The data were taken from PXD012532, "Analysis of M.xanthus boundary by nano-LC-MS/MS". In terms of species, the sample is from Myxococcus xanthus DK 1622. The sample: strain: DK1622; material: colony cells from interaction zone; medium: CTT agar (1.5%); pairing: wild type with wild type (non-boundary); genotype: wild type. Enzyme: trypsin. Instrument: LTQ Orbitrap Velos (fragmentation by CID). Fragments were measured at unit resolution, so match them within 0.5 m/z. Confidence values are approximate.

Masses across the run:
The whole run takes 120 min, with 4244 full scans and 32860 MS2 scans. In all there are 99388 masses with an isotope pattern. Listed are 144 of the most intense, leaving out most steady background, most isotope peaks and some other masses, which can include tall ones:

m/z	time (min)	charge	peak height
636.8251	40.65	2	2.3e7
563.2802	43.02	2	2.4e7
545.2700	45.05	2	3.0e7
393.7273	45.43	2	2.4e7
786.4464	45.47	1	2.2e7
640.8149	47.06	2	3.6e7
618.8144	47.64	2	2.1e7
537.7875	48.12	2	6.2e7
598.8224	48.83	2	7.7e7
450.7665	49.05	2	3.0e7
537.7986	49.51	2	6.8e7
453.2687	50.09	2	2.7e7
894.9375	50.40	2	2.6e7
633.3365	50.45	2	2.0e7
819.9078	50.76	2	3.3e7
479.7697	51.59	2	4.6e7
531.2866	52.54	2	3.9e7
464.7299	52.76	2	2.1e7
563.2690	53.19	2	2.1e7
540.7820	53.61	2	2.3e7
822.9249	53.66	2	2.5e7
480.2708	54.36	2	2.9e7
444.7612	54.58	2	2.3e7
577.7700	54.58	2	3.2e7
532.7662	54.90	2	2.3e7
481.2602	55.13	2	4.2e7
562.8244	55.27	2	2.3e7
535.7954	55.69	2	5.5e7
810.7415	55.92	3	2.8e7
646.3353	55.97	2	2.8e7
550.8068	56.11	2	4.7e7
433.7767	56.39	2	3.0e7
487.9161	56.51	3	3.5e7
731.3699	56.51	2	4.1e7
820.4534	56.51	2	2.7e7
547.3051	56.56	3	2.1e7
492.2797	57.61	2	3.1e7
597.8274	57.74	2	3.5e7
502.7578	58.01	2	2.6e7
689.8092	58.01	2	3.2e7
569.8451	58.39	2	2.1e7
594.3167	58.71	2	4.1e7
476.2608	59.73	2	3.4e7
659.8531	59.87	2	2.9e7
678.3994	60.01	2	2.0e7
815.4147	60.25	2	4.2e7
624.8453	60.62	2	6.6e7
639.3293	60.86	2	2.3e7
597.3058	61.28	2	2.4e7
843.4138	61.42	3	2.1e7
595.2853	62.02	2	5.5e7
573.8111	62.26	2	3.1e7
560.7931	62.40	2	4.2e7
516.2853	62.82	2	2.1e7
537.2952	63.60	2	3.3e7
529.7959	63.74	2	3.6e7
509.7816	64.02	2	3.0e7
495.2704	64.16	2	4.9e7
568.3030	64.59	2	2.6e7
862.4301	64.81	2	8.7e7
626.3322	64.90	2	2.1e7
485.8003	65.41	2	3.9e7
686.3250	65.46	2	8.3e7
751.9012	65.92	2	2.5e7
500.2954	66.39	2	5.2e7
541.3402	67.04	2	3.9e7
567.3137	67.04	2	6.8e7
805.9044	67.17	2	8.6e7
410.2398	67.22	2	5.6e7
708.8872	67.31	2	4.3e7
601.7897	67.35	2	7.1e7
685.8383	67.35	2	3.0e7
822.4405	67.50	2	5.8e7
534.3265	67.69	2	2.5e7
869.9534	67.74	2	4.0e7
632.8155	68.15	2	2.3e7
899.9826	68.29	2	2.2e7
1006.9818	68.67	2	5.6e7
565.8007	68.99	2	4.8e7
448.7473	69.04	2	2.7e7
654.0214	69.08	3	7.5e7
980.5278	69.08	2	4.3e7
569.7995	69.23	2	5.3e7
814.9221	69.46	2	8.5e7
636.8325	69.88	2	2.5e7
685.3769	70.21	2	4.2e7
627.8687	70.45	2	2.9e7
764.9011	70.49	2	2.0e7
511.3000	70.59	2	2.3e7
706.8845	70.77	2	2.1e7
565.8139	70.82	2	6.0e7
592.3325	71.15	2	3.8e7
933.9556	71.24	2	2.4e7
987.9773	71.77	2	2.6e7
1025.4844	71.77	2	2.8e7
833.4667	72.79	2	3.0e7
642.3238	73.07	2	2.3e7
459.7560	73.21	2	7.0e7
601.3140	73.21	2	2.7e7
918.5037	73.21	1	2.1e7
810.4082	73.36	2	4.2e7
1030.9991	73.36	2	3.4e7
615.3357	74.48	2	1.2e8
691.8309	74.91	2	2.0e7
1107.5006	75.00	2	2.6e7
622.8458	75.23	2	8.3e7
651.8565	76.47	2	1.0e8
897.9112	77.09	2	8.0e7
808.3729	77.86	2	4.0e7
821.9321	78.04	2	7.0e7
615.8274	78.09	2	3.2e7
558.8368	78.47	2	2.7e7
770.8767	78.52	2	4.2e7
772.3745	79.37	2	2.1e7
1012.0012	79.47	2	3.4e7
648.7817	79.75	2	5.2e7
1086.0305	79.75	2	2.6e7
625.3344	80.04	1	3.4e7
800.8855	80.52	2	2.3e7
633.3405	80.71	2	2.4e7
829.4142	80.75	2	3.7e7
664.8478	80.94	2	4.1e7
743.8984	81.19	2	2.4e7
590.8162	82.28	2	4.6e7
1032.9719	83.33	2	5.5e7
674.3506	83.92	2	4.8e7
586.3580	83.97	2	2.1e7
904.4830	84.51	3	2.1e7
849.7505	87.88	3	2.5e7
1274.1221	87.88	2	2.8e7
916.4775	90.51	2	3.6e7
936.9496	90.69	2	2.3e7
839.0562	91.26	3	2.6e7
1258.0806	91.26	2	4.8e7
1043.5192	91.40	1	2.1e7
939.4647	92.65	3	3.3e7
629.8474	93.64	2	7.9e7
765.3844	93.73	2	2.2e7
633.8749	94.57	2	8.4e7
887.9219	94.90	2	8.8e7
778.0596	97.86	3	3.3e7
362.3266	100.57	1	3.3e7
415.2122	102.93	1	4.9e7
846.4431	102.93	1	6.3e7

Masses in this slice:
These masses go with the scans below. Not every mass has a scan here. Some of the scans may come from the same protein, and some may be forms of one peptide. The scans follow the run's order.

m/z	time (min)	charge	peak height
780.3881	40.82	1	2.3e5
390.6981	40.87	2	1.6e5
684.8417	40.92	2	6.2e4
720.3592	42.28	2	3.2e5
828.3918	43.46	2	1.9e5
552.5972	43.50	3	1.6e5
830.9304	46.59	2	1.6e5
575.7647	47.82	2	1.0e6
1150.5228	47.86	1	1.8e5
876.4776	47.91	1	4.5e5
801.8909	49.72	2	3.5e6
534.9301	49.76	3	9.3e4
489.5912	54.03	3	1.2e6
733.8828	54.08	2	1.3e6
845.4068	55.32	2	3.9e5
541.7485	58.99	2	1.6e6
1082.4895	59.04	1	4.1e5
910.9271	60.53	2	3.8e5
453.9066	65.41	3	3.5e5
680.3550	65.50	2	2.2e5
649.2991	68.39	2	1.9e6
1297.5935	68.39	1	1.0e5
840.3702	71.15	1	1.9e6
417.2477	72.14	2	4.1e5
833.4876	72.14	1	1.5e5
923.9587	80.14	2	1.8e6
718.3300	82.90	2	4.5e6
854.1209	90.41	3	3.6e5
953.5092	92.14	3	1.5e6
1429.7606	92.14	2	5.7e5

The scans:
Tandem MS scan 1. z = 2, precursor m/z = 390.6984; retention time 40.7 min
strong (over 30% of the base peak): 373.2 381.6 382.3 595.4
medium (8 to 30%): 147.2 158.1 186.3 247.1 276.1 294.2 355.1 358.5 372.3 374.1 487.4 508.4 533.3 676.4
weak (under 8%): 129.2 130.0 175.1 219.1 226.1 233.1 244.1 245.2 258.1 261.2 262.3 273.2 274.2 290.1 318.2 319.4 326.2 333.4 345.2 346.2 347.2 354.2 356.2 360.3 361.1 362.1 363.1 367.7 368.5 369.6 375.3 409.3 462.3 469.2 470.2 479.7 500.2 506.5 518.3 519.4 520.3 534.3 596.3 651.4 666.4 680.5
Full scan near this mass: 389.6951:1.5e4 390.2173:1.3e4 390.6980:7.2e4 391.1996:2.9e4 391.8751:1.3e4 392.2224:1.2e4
Best candidate: NASVDFK
Estimated probability: 99%
Runners-up: none in contention
Annotation:
* 381.6 = precursor-H2O++
* 595.4 = y5+
* 294.2 = y2+
* 186.3 = b2+
* 372.3 = b4+
* 158.1 = a2+
* 487.4 = b5+
* 508.4 = y4+
* 147.2 = y1+
* 596.3 = y5+ 13C
* 409.3 = y3+
* 354.2 = b4-H2O+
* 666.4 = y6+
* 469.2 = b5-H2O+
* 273.2 = b3+
* 129.2 = y1-H2O+

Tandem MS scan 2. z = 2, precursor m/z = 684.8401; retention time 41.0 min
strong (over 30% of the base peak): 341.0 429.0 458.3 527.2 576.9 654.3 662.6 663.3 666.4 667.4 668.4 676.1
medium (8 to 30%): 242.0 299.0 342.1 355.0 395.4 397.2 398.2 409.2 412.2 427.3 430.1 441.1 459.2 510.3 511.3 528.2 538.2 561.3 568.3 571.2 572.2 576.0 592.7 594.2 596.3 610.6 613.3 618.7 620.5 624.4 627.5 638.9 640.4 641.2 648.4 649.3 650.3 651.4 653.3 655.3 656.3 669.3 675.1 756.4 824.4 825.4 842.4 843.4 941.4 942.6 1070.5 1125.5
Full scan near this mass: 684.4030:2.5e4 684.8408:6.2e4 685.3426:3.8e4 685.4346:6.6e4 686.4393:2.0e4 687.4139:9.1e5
Best candidate: ANLENATQPDAPK
Estimated probability: 99%
Runners-up: none in contention
Annotation:
* 527.2 = y5+
* 676.1 = precursor-H2O++
* 842.4 = b8+
* 756.4 = y7+
* 825.4 = b8-NH3+
* 941.4 = y9+
* 655.3 = y6+
* 528.2 = y5+ 13C
* 824.4 = b8-H2O+
* 1125.5 = b11+
* 613.3 = b6+
* 299.0 = b3+
* 1070.5 = y10+
* 942.6 = y9+ 13C
* 843.4 = b8+ 13C
* 656.3 = y6+ 13C

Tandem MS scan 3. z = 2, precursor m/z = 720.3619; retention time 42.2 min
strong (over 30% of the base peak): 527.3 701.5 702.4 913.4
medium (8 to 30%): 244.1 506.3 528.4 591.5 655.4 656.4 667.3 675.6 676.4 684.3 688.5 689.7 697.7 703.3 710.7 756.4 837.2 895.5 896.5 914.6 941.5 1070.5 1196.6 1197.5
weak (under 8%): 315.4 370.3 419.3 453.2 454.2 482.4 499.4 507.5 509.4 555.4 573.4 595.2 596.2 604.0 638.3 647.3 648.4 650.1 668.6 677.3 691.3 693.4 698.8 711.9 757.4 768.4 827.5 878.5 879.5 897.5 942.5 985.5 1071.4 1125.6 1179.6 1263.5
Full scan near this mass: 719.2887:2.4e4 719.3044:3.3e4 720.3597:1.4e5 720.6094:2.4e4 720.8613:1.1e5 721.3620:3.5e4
Against scan 2, the neutral mass is about 71.04 Da heavier. Shared peaks include scan 2's y5+, y6+, y7+, y9+ and y10+. Shifted by that mass: scan 2's b3+ to 370.3 (b4+ here), b6+ to 684.3 (b7+ here), b8+ to 913.4 (b9+ here), b11+ to 1196.6 (b12+ here).
Best candidate: AANLENATQPDAPK
Estimated probability: 99%
Runners-up: none in contention
Annotation:
* 527.3 = y5+
* 913.4 = b9+
* 941.5 = y9+
* 756.4 = y7+
* 896.5 = b9-NH3+
* 528.4 = y5+ 13C
* 1196.6 = b12+
* 895.5 = b9-H2O+
* 914.6 = b9+ 13C
* 1070.5 = y10+
* 684.3 = b7+
* 244.1 = y2+
* 655.4 = y6+
* 667.3 = b7-NH3+
* 1197.5 = b12+ 13C
* 942.5 = y9+ 13C
* 827.5 = y8+
* 315.4 = y3+
* 897.5 = b9-NH3+ 13C
* 768.4 = b8-NH3+
* 638.3 = y6-NH3+
* 1071.4 = y10+ 13C
* 482.4 = b5-NH3+
* 499.4 = b5+
* 596.2 = b6-NH3+
* 370.3 = b4+
* 1179.6 = b12-NH3+
* 595.2 = b6-H2O+
* 1125.6 = b11+

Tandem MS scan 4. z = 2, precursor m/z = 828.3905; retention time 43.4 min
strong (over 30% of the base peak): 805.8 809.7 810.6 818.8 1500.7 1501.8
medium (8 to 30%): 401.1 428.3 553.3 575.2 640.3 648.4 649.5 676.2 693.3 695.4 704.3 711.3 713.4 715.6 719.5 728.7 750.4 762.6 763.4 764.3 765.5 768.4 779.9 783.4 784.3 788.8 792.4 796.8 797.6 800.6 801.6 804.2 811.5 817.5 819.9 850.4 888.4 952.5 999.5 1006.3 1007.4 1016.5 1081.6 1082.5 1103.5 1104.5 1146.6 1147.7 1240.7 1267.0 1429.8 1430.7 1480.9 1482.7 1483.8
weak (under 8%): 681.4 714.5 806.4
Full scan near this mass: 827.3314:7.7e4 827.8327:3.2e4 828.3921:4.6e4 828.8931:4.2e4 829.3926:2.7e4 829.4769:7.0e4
Best candidate: LSSQHSQALEANYAH
Estimated probability: 99%
Runners-up: none in contention
Annotation:
* 1500.7 = b14+
* 1501.8 = b14+ 13C
* 1103.5 = y10+
* 640.3 = b6+
* 1081.6 = b10+
* 575.2 = y5+
* 704.3 = y6+
* 817.5 = y7+
* 952.5 = b9+
* 1104.5 = y10+ 13C
* 768.4 = b7+
* 1429.8 = b13+
* 553.3 = b5+
* 888.4 = y8+
* 1483.8 = b14-NH3+
* 1082.5 = b10+ 13C
* 1482.7 = b14-H2O+
* 1016.5 = y9+
* 1430.7 = b13+ 13C
* 750.4 = b7-H2O+

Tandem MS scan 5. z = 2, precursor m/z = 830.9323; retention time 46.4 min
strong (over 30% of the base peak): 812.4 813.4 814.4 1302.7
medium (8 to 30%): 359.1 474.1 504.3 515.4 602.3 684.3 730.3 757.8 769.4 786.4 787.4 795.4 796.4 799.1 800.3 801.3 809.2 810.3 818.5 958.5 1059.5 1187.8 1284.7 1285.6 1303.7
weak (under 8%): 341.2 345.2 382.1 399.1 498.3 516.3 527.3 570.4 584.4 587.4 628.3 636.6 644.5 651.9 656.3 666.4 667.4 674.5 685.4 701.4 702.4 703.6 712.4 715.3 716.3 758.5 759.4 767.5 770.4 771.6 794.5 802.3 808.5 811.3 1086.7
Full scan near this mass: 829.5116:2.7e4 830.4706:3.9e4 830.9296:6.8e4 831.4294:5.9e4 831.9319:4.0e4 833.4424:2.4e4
Best candidate: IFEANKDQLKDPDK
Estimated probability: 99%
Runners-up: none in contention
Annotation:
* 1302.7 = b11+
* 359.1 = y3+
* 1303.7 = b11+ 13C
* 958.5 = y8+
* 1284.7 = b11-H2O+
* 818.5 = b7+
* 602.3 = y5+
* 1187.8 = b10+
* 1059.5 = b9+
* 474.1 = y4+ or b8++
* 715.3 = y6+
* 1086.7 = y9+
* 584.4 = y5-H2O+
* 341.2 = y3-H2O+

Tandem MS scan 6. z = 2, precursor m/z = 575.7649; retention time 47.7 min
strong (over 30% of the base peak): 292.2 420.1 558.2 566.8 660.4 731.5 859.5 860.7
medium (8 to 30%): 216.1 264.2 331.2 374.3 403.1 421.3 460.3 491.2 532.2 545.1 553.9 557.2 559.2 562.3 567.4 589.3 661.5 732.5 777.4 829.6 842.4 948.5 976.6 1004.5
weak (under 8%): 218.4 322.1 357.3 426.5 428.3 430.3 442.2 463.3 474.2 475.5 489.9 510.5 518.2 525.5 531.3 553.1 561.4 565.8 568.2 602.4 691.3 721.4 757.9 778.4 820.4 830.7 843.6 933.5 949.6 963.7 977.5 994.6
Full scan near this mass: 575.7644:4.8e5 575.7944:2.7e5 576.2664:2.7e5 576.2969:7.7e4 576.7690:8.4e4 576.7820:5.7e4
Best candidate: C(cam)MQAAEELAK
Estimated probability: 99%
Runners-up: none in contention
Annotation:
* 859.5 = y8+
* 566.8 = precursor-H2O++
* 731.5 = y7+
* 660.4 = y6+
* 860.7 = y8+ 13C
* 420.1 = b3+
* 292.2 = b2+
* 732.5 = y7+ 13C
* 589.3 = y5+
* 264.2 = a2+
* 491.2 = b4+
* 460.3 = y4+
* 661.5 = y6+ 13C
* 842.4 = y8-NH3+
* 562.3 = b5+
* 421.3 = b3+ 13C
* 1004.5 = b9+
* 331.2 = y3+
* 403.1 = b3-NH3+
* 843.6 = y8-NH3+ 13C
* 474.2 = b4-NH3+
* 933.5 = b8+
* 463.3 = a4+
* 820.4 = b7+
* 691.3 = b6+
* 430.3 = y8++

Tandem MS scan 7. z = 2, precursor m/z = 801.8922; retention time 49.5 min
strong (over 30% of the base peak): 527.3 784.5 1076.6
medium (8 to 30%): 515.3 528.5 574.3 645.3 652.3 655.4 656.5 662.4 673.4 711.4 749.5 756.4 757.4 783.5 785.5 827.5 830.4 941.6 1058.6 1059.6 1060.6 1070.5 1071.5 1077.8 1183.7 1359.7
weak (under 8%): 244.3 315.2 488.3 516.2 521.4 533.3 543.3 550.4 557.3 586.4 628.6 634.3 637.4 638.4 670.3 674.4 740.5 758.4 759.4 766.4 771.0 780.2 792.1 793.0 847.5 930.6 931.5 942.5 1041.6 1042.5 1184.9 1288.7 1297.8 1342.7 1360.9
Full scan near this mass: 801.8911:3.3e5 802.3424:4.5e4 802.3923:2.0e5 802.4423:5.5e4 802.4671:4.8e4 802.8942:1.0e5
Against scan 3, this peptide measures about 163.06 Da heavier. Recurring here: scan 3's y2+, y3+, y5+, y6+, y7+, y8+, y9+ and y10+. Shifted by that mass: that scan's b4+ to 533.3 (b5+ here), b5+ to 662.4 (b6+ here), b7+ to 847.5 (b8+ here), b9+ to 1076.6 (b10+ here), b11+ to 1288.7 (b12+ here).
Best candidate: YAANLENATQPDAPK
Estimated probability: 99%
Runners-up: none in contention
Annotation:
* 527.3 = y5+
* 1076.6 = b10+
* 1070.5 = y10+
* 941.6 = y9+
* 1059.6 = b10-NH3+
* 756.4 = y7+
* 655.4 = y6+
* 1359.7 = b13+
* 1058.6 = b10-H2O+
* 757.4 = y7+ 13C
* 830.4 = b8-NH3+
* 645.3 = b6-NH3+
* 827.5 = y8+
* 1071.5 = y10+ 13C
* 711.4 = y14-H2O++
* 662.4 = b6+
* 1060.6 = b10-NH3+ 13C
* 1183.7 = y11+
* 515.3 = b5-H2O+
* 1288.7 = b12+
* 315.2 = y3+
* 244.3 = y2+
* 847.5 = b8+
* 1297.8 = y12+
* 942.5 = y9+ 13C
* 638.4 = y6-NH3+
* 533.3 = b5+
* 931.5 = b9-NH3+
* 634.3 = a6+
* 930.6 = b9-H2O+
* 1342.7 = b13-NH3+
* 637.4 = y6-H2O+

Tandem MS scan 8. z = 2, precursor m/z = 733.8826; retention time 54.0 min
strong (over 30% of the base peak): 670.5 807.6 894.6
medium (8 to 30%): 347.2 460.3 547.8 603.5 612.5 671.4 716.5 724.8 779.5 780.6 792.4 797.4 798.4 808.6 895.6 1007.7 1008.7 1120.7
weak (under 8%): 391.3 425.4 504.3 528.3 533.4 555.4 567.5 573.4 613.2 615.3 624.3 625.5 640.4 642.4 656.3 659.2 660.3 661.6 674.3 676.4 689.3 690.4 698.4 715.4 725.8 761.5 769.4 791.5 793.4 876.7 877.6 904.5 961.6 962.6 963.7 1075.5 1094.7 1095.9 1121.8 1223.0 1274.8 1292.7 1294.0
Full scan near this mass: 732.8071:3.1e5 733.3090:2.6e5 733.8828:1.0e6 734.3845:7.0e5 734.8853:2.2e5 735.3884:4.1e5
Best candidate: AGDESLSHPLLTAR
Estimated probability: 99%
Runners-up: none in contention
Annotation:
* 670.5 = y6+
* 894.6 = y8+
* 807.6 = y7+
* 797.4 = b8+
* 671.4 = y6+ 13C
* 1007.7 = y9+
* 612.5 = y11++
* 724.8 = precursor-H2O++
* 895.6 = y8+ 13C
* 779.5 = b8-H2O+
* 808.6 = y7+ 13C
* 798.4 = b8+ 13C
* 460.3 = b5+ or y4+
* 547.8 = y10++
* 1120.7 = b11+
* 347.2 = y3+
* 780.6 = b8-H2O+ 13C
* 1008.7 = y9+ 13C
* 603.5 = y11-H2O++
* 1094.7 = y10+
* 1121.8 = b11+ 13C
* 573.4 = b6+
* 769.4 = a8+
* 1095.9 = y10+ 13C
* 1292.7 = b13+
* 642.4 = b7-H2O+
* 1274.8 = b13-H2O+
* 660.3 = b7+

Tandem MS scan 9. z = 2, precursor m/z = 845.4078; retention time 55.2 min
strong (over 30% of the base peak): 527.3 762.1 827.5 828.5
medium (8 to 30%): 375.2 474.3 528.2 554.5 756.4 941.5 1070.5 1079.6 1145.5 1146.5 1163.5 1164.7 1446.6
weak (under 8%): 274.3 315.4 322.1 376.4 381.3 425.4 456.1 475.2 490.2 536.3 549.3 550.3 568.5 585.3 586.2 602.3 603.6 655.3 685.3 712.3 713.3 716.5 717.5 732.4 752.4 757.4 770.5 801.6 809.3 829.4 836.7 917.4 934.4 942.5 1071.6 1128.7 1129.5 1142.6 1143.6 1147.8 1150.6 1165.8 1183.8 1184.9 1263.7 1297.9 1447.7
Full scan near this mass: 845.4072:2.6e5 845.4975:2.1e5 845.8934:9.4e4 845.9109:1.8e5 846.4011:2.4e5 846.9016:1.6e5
Against scan 7, the neutral mass is about 87.03 Da heavier. Recurring here: that scan's y3+, y5+, y6+, y7+, y8+, y9+ and y10+. Moved by the same mass: scan 7's b8+ to 934.4 (b9+ here), b10+ to 1163.5 (b11+ here), b13+ to 1446.6 (b14+ here).
Best candidate: SYAANLENATQPDAPK
Estimated probability: 99%
Runners-up: none in contention
Annotation:
* 827.5 = y8+
* 828.5 = y8+ 13C
* 527.3 = y5+
* 1163.5 = b11+
* 528.2 = y5+ 13C
* 375.2 = b4-H2O+
* 1164.7 = b11+ 13C
* 1146.5 = b11-NH3+
* 1070.5 = y10+
* 941.5 = y9+
* 1446.6 = b14+
* 1145.5 = b11-H2O+
* 756.4 = y7+
* 655.3 = y6+
* 602.3 = b6-H2O+
* 1071.6 = y10+ 13C
* 490.2 = b5-NH3+
* 315.4 = y3+
* 917.4 = b9-NH3+
* 732.4 = b7-NH3+
* 1447.7 = b14+ 13C
* 376.4 = b4-H2O+ 13C
* 322.1 = b3+
* 934.4 = b9+

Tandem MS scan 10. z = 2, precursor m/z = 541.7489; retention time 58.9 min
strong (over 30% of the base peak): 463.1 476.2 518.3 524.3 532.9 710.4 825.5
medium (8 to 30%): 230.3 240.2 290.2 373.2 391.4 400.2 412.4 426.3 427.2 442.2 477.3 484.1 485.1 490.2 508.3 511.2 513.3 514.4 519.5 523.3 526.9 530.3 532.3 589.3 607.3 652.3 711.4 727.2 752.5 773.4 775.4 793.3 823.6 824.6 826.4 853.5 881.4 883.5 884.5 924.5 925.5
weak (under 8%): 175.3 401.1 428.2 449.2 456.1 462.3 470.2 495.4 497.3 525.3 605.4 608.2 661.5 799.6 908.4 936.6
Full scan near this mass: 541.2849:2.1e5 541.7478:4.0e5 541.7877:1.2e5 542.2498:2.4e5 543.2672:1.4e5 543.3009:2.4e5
Best candidate: GTVDYAWDR
Estimated probability: 99%
Runners-up: none in contention
Annotation:
* 532.9 = precursor-H2O++
* 825.5 = y6+
* 476.2 = y3+
* 710.4 = y5+
* 518.3 = b5-H2O+
* 463.1 = y7++
* 373.2 = b4+
* 826.4 = y6+ 13C
* 589.3 = b6-H2O+
* 240.2 = b3-H2O+
* 607.3 = b6+
* 924.5 = y7+
* 513.3 = y8++
* 290.2 = y2+
* 711.4 = y5+ 13C
* 477.3 = y3+ 13C
* 793.3 = b7+
* 925.5 = y7+ 13C
* 530.3 = y4-NH3+
* 775.4 = b7-H2O+
* 230.3 = a3+
* 175.3 = y1+
* 608.2 = b6+ 13C
* 908.4 = b8+

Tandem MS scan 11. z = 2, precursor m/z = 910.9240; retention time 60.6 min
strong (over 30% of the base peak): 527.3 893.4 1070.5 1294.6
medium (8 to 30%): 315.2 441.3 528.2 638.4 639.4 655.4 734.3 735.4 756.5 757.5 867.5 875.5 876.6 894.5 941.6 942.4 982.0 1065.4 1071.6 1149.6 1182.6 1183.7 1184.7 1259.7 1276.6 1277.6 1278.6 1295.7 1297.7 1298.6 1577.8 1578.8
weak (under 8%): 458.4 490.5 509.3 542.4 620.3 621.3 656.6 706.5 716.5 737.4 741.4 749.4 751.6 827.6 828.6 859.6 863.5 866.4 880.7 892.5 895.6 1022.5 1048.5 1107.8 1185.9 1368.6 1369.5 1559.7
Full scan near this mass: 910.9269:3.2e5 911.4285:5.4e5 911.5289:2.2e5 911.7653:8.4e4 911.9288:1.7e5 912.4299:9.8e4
Relative to scan 9, this peptide measures about 131.03 Da heavier. Shared peaks include that scan's y3+, y5+, y6+, y7+, y8+, y9+ and y10+. Moved by the same mass: that scan's b9+ to 1065.4 (b10+ here), b11+ to 1294.6 (b12+ here), b14+ to 1577.8 (b15+ here).
Best candidate: MSYAANLENATQPDAPK
Estimated probability: 99%
Runners-up: none in contention
Annotation:
* 527.3 = y5+
* 1294.6 = b12+
* 1070.5 = y10+
* 1295.7 = b12+ 13C
* 528.2 = y5+ 13C
* 1183.7 = y11+
* 1277.6 = b12-NH3+
* 941.6 = y9+
* 1071.6 = y10+ 13C
* 1276.6 = b12-H2O+
* 756.5 = y7+
* 942.4 = y9+ 13C
* 1297.7 = y12+
* 734.3 = b7-NH3+
* 1298.6 = y12+ 13C
* 655.4 = y6+
* 1577.8 = b15+
* 1065.4 = b10+
* 1149.6 = b11-NH3+
* 638.4 = b6+
* 1184.7 = y11+ 13C
* 1578.8 = b15+ 13C
* 315.2 = y3+
* 1278.6 = b12-NH3+ 13C
* 751.6 = b7+
* 1368.6 = y13+
* 621.3 = b6-NH3+
* 827.6 = y8+
* 509.3 = y5-H2O+
* 1369.5 = y13+ 13C
* 863.5 = b8-NH3+
* 1048.5 = b10-NH3+
* 1559.7 = b15-H2O+
* 620.3 = b6-H2O+

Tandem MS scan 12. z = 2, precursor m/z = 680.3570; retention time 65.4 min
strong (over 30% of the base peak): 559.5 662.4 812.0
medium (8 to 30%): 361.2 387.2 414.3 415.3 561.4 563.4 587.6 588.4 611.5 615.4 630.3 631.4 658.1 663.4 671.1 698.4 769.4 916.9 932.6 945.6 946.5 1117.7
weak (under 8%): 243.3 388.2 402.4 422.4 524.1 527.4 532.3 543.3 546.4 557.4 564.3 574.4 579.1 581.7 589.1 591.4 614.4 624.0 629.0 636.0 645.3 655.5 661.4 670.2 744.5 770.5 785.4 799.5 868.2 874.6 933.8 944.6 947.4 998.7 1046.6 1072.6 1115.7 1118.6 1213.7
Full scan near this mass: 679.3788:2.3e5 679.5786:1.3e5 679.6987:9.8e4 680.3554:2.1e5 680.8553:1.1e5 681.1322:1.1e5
Best candidate: LEANYAHFPGLK
Estimated probability: 99%
Runners-up: none in contention
Annotation:
* 559.5 = y10++
* 662.4 = b6+
* 414.3 = y4+
* 769.4 = y7+
* 946.5 = b8+
* 561.4 = y5+
* 1117.7 = y10+
* 698.4 = y6+
* 932.6 = y8+
* 663.4 = b6+ 13C
* 563.4 = a5+
* 415.3 = y4+ 13C
* 799.5 = b7+
* 947.4 = b8+ 13C
* 1213.7 = b11+
* 1046.6 = y9+
* 624.0 = y11++
* 1072.6 = a10+
* 770.5 = y7+ 13C
* 591.4 = b5+
* 1118.6 = y10+ 13C
* 645.3 = b6-NH3+
* 933.8 = y8+ 13C
* 574.4 = b5-NH3+
* 543.3 = y5-H2O+

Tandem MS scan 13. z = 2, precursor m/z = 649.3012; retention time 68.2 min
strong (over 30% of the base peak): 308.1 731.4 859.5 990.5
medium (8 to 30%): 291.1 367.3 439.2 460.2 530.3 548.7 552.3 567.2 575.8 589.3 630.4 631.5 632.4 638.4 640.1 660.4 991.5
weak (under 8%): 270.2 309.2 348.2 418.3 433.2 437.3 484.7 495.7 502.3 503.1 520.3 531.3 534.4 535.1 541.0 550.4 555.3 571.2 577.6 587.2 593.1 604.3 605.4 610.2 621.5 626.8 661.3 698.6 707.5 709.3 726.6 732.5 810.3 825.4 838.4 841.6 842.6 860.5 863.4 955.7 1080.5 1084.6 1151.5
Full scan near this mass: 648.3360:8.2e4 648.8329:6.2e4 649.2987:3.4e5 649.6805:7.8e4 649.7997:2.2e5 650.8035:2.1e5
Against scan 6, the neutral mass is about 147.07 Da heavier. Shared peaks include scan 6's y4+, y5+, y6+, y7+ and y8+. Shifted by that mass: scan 6's b2+ to 439.2 (b3+ here), b3+ to 567.2 (b4+ here), b4+ to 638.4 (b5+ here), b5+ to 709.3 (b6+ here), b6+ to 838.4 (b7+ here).
Best candidate: FC(cam)MQAAEELAK
Estimated probability: 99%
Runners-up: none in contention
Annotation:
* 990.5 = y9+
* 731.4 = y7+
* 308.1 = b2+
* 859.5 = y8+
* 640.1 = precursor-H2O++
* 991.5 = y9+ 13C
* 660.4 = y6+
* 439.2 = b3+
* 589.3 = y5+
* 567.2 = b4+
* 638.4 = b5+
* 575.8 = y10++
* 460.2 = y4+
* 291.1 = b2-NH3+
* 838.4 = b7+
* 1151.5 = b10+
* 709.3 = b6+
* 860.5 = y8+ 13C
* 495.7 = y9++
* 732.5 = y7+ 13C
* 810.3 = a7+
* 1080.5 = b9+
* 610.2 = a5+
* 661.3 = y6+ 13C

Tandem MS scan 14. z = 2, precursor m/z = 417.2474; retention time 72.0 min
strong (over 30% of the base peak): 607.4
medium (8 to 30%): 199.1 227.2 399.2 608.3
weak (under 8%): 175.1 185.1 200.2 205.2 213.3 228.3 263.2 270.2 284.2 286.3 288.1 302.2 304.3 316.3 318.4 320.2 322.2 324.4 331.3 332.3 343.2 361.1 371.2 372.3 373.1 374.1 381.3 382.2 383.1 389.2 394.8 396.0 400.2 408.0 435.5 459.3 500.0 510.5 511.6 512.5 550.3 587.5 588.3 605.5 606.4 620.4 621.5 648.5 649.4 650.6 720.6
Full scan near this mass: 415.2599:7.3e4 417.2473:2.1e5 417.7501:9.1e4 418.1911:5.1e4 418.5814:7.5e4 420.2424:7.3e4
Best candidate: IIGDIFR
Estimated probability: 99%
Runners-up: none in contention
Annotation:
* 607.4 = y5+
* 199.1 = a2+
* 227.2 = b2+
* 608.3 = y5+ 13C
* 399.2 = b4+
* 175.1 = y1+
* 382.2 = b4-NH3+
* 381.3 = b4-H2O+

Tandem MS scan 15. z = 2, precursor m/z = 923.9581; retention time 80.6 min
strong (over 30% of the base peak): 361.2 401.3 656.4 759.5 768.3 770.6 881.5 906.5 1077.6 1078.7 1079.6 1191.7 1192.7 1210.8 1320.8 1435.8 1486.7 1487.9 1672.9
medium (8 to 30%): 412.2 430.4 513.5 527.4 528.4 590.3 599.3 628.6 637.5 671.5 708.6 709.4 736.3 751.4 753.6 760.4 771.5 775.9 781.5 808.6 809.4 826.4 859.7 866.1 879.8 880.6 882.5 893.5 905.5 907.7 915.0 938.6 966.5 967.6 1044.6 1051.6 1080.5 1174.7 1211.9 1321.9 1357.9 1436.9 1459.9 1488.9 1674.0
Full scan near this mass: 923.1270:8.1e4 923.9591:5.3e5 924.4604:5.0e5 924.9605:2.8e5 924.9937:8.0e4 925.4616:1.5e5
Best candidate: AAIRDENPVLMFEGER
Estimated probability: 50%
Runners-up: AAIRDENPVIMFEGER, probability 50%
Annotation (best match):
* 1077.6 = y9+
* 1191.7 = y10+
* 770.6 = b7+
* 656.4 = b6+
* 1079.6 = b10+
* 1486.7 = b13+
* 1210.8 = b11+
* 1078.7 = y9+ 13C
* 1487.9 = b13+ 13C
* 1192.7 = y10+ 13C
* 1320.8 = y11+
* 768.3 = y6+
* 1435.8 = y12+
* 1672.9 = b15+
* 881.5 = y7+
* 361.2 = y3+
* 527.4 = b5+
* 966.5 = b9+
* 882.5 = y7+ 13C
* 637.5 = y5+
* 1436.9 = y12+ 13C
* 915.0 = precursor-H2O++
* 1674.0 = b15+ 13C
* 1080.5 = b10+ 13C
* 1321.9 = y11+ 13C
* 412.2 = b4+
* 1051.6 = a10+
* 1211.9 = b11+ 13C
* 771.5 = b7+ 13C
* 967.6 = b9+ 13C
* 753.6 = b7-NH3+
* 751.4 = y6-NH3+
* 528.4 = b5+ 13C
* 1357.9 = b12+

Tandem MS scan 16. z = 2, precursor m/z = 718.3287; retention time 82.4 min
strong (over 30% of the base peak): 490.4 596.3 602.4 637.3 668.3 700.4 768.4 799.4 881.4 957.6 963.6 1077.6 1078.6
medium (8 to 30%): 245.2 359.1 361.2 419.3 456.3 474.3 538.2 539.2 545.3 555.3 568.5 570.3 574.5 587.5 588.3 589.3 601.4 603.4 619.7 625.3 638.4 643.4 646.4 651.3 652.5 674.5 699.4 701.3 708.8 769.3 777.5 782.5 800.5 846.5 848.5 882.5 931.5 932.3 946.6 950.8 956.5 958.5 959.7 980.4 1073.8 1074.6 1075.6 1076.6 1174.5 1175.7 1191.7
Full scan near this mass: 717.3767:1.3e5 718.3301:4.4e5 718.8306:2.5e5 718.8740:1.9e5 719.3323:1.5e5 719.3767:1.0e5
Best candidate: DENPVLMFEGER
Estimated probability: 50%
Runners-up: DENPVIMFEGER, probability 50%
Annotation (best match):
* 768.4 = y6+
* 637.3 = y5+
* 1077.6 = y9+
* 881.4 = y7+
* 799.4 = b7+
* 668.3 = b6+
* 1078.6 = y9+ 13C
* 596.3 = y10++
* 490.4 = y4+
* 882.5 = y7+ 13C
* 361.2 = y3+
* 769.3 = y6+ 13C
* 946.6 = b8+
* 651.3 = b6-NH3+
* 638.4 = y5+ 13C
* 359.1 = b3+
* 555.3 = b5+
* 1191.7 = y10+
* 800.5 = b7+ 13C
* 980.4 = y8+
* 538.2 = b5-NH3+
* 456.3 = b4+
* 245.2 = b2+

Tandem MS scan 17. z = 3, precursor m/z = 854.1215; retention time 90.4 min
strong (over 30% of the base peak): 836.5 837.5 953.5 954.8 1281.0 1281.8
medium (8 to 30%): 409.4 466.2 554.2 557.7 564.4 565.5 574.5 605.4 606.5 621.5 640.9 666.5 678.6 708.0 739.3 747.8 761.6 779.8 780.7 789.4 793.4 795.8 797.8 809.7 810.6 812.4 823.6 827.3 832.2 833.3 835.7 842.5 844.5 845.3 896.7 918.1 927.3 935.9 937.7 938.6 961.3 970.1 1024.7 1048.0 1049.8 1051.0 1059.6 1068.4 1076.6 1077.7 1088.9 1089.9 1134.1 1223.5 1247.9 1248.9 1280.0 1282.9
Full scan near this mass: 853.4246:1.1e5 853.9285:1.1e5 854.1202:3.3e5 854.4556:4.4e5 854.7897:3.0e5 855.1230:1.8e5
Best candidate: LLPLQTLGTPDQASTAGSTSLVDFK
Estimated probability: 99%
Runners-up: none in contention
Annotation:
* 836.5 = b8+
* 953.5 = y9+
* 837.5 = b8+ 13C
* 779.8 = b7+
* 937.7 = b9+
* 1076.6 = b22++
* 938.6 = b9+ 13C
* 409.4 = y3+ or a4+
* 1024.7 = y10+
* 780.7 = b7+ 13C
* 621.5 = y5+
* 761.6 = b7-H2O+
* 809.7 = y7+
* 812.4 = y16++
* 666.5 = b6+
* 927.3 = b19++
* 896.7 = y8+

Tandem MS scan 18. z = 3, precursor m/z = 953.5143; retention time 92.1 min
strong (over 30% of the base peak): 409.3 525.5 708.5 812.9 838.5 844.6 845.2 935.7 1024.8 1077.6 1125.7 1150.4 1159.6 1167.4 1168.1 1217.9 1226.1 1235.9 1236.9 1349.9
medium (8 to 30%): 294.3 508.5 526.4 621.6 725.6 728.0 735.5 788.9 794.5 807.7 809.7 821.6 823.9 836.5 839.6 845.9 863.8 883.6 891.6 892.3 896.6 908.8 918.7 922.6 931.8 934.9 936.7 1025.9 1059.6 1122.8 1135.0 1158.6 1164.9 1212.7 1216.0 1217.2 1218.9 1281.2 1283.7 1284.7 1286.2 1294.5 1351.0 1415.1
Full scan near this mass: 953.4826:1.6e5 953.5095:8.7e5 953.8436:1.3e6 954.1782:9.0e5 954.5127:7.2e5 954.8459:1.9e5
Compared with scan 17, the neutral mass is about 298.18 Da heavier. Recurring here: that scan's y5+, y7+, y8+, y10+ and y16++. Shifted by that mass, divided by the ion's charge: scan 17's b7+ to 1077.6 (b10+ here), b8+ to 1135.0 (b11+ here), b9+ to 1235.9 (b12+ here), b22++ to 1226.1 (b25++ here).
Best candidate: VAQLLPLQTLGTPDQASTAGSTSLVDFK
Estimated probability: 99%
Runners-up: none in contention
Annotation:
* 1226.1 = b25++
* 1235.9 = b12+
* 525.5 = b5+
* 1236.9 = b12+ 13C
* 1167.4 = b24-H2O++ or y23++
* 708.5 = y6+
* 409.3 = y3+
* 1125.7 = y11+
* 1024.8 = y10+
* 1077.6 = b10+
* 812.9 = y16++
* 1217.9 = b12-H2O+
* 1283.7 = y13+
* 294.3 = y2+
* 891.6 = y18++
* 1212.7 = y12+
* 621.6 = y5+
* 735.5 = b7+
* 809.7 = y7+
* 863.8 = b8+
* 896.6 = y8+
* 788.9 = b15++
* 526.4 = b5+ 13C
* 508.5 = y4+ or b5-NH3+
* 1218.9 = b12-H2O+ 13C
* 1284.7 = y13+ 13C
* 1135.0 = b11+

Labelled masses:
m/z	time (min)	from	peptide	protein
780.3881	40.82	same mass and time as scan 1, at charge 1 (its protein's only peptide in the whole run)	NASVDFK	rpsR (rests on one peptide)
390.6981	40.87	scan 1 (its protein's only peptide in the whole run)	NASVDFK	rpsR (rests on one peptide)
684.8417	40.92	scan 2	ANLENATQPDAPK	pdhB
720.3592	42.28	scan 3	AANLENATQPDAPK	pdhB
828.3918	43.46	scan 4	LSSQHSQALEANYAH	pdhB
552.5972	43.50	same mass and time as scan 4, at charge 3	LSSQHSQALEANYAH	pdhB
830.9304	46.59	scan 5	IFEANKDQLKDPDK	Potassium binding protein Kbp (A0AAE6G4D9)
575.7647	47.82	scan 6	C(cam)MQAAEELAK	pdhB
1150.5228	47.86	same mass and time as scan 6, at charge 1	C(cam)MQAAEELAK	pdhB
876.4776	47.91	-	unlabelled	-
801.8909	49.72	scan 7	YAANLENATQPDAPK	pdhB
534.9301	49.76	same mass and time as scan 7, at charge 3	YAANLENATQPDAPK	pdhB
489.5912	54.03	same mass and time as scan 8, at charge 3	AGDESLSHPLLTAR	atpG
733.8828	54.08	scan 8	AGDESLSHPLLTAR	atpG
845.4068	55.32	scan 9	SYAANLENATQPDAPK	pdhB
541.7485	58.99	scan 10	GTVDYAWDR	a variant or close relative of Potassium binding protein Kbp (A0AAE6G4D9)
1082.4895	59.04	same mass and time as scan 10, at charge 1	GTVDYAWDR	a variant or close relative of Potassium binding protein Kbp (A0AAE6G4D9)
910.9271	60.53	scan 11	MSYAANLENATQPDAPK	pdhB
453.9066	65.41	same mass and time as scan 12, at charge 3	LEANYAHFPGLK	pdhB
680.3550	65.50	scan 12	LEANYAHFPGLK	pdhB
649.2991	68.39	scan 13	FC(cam)MQAAEELAK	pdhB
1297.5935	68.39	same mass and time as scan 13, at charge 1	FC(cam)MQAAEELAK	pdhB
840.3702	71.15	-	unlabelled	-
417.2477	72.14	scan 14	IIGDIFR	mutB
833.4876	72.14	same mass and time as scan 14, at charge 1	IIGDIFR	mutB
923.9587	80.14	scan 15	AAIRDENPVLMFEGER (I or L uncertain)	pdhB
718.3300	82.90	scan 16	DENPVLMFEGER (I or L uncertain)	pdhB
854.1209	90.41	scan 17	LLPLQTLGTPDQASTAGSTSLVDFK	atpG
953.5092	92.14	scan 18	VAQLLPLQTLGTPDQASTAGSTSLVDFK	atpG
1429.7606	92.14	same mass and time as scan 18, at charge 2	VAQLLPLQTLGTPDQASTAGSTSLVDFK	atpG

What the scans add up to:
- Scans 2, 3, 4, 6, 7, 9, 11, 12, 13, 15 and 16: 11 peptides of Pyruvate dehydrogenase complex, E1 component, pyruvate dehydrogenase, beta subunit (pdhB, Q1D8Y7). These scans cover residues 125-144, 160-175, 215-225 and 298-314 of its 328 residues.
- Scans 5 and 10: 2 peptides of Potassium binding protein Kbp (BHS09_27420, A0AAE6G4D9) or of its close relatives.
- Scans 8, 17 and 18: 3 peptides of ATP synthase gamma chain (atpG, Q1CX34). These scans cover residues 60-73 and 186-213 of its 294 residues.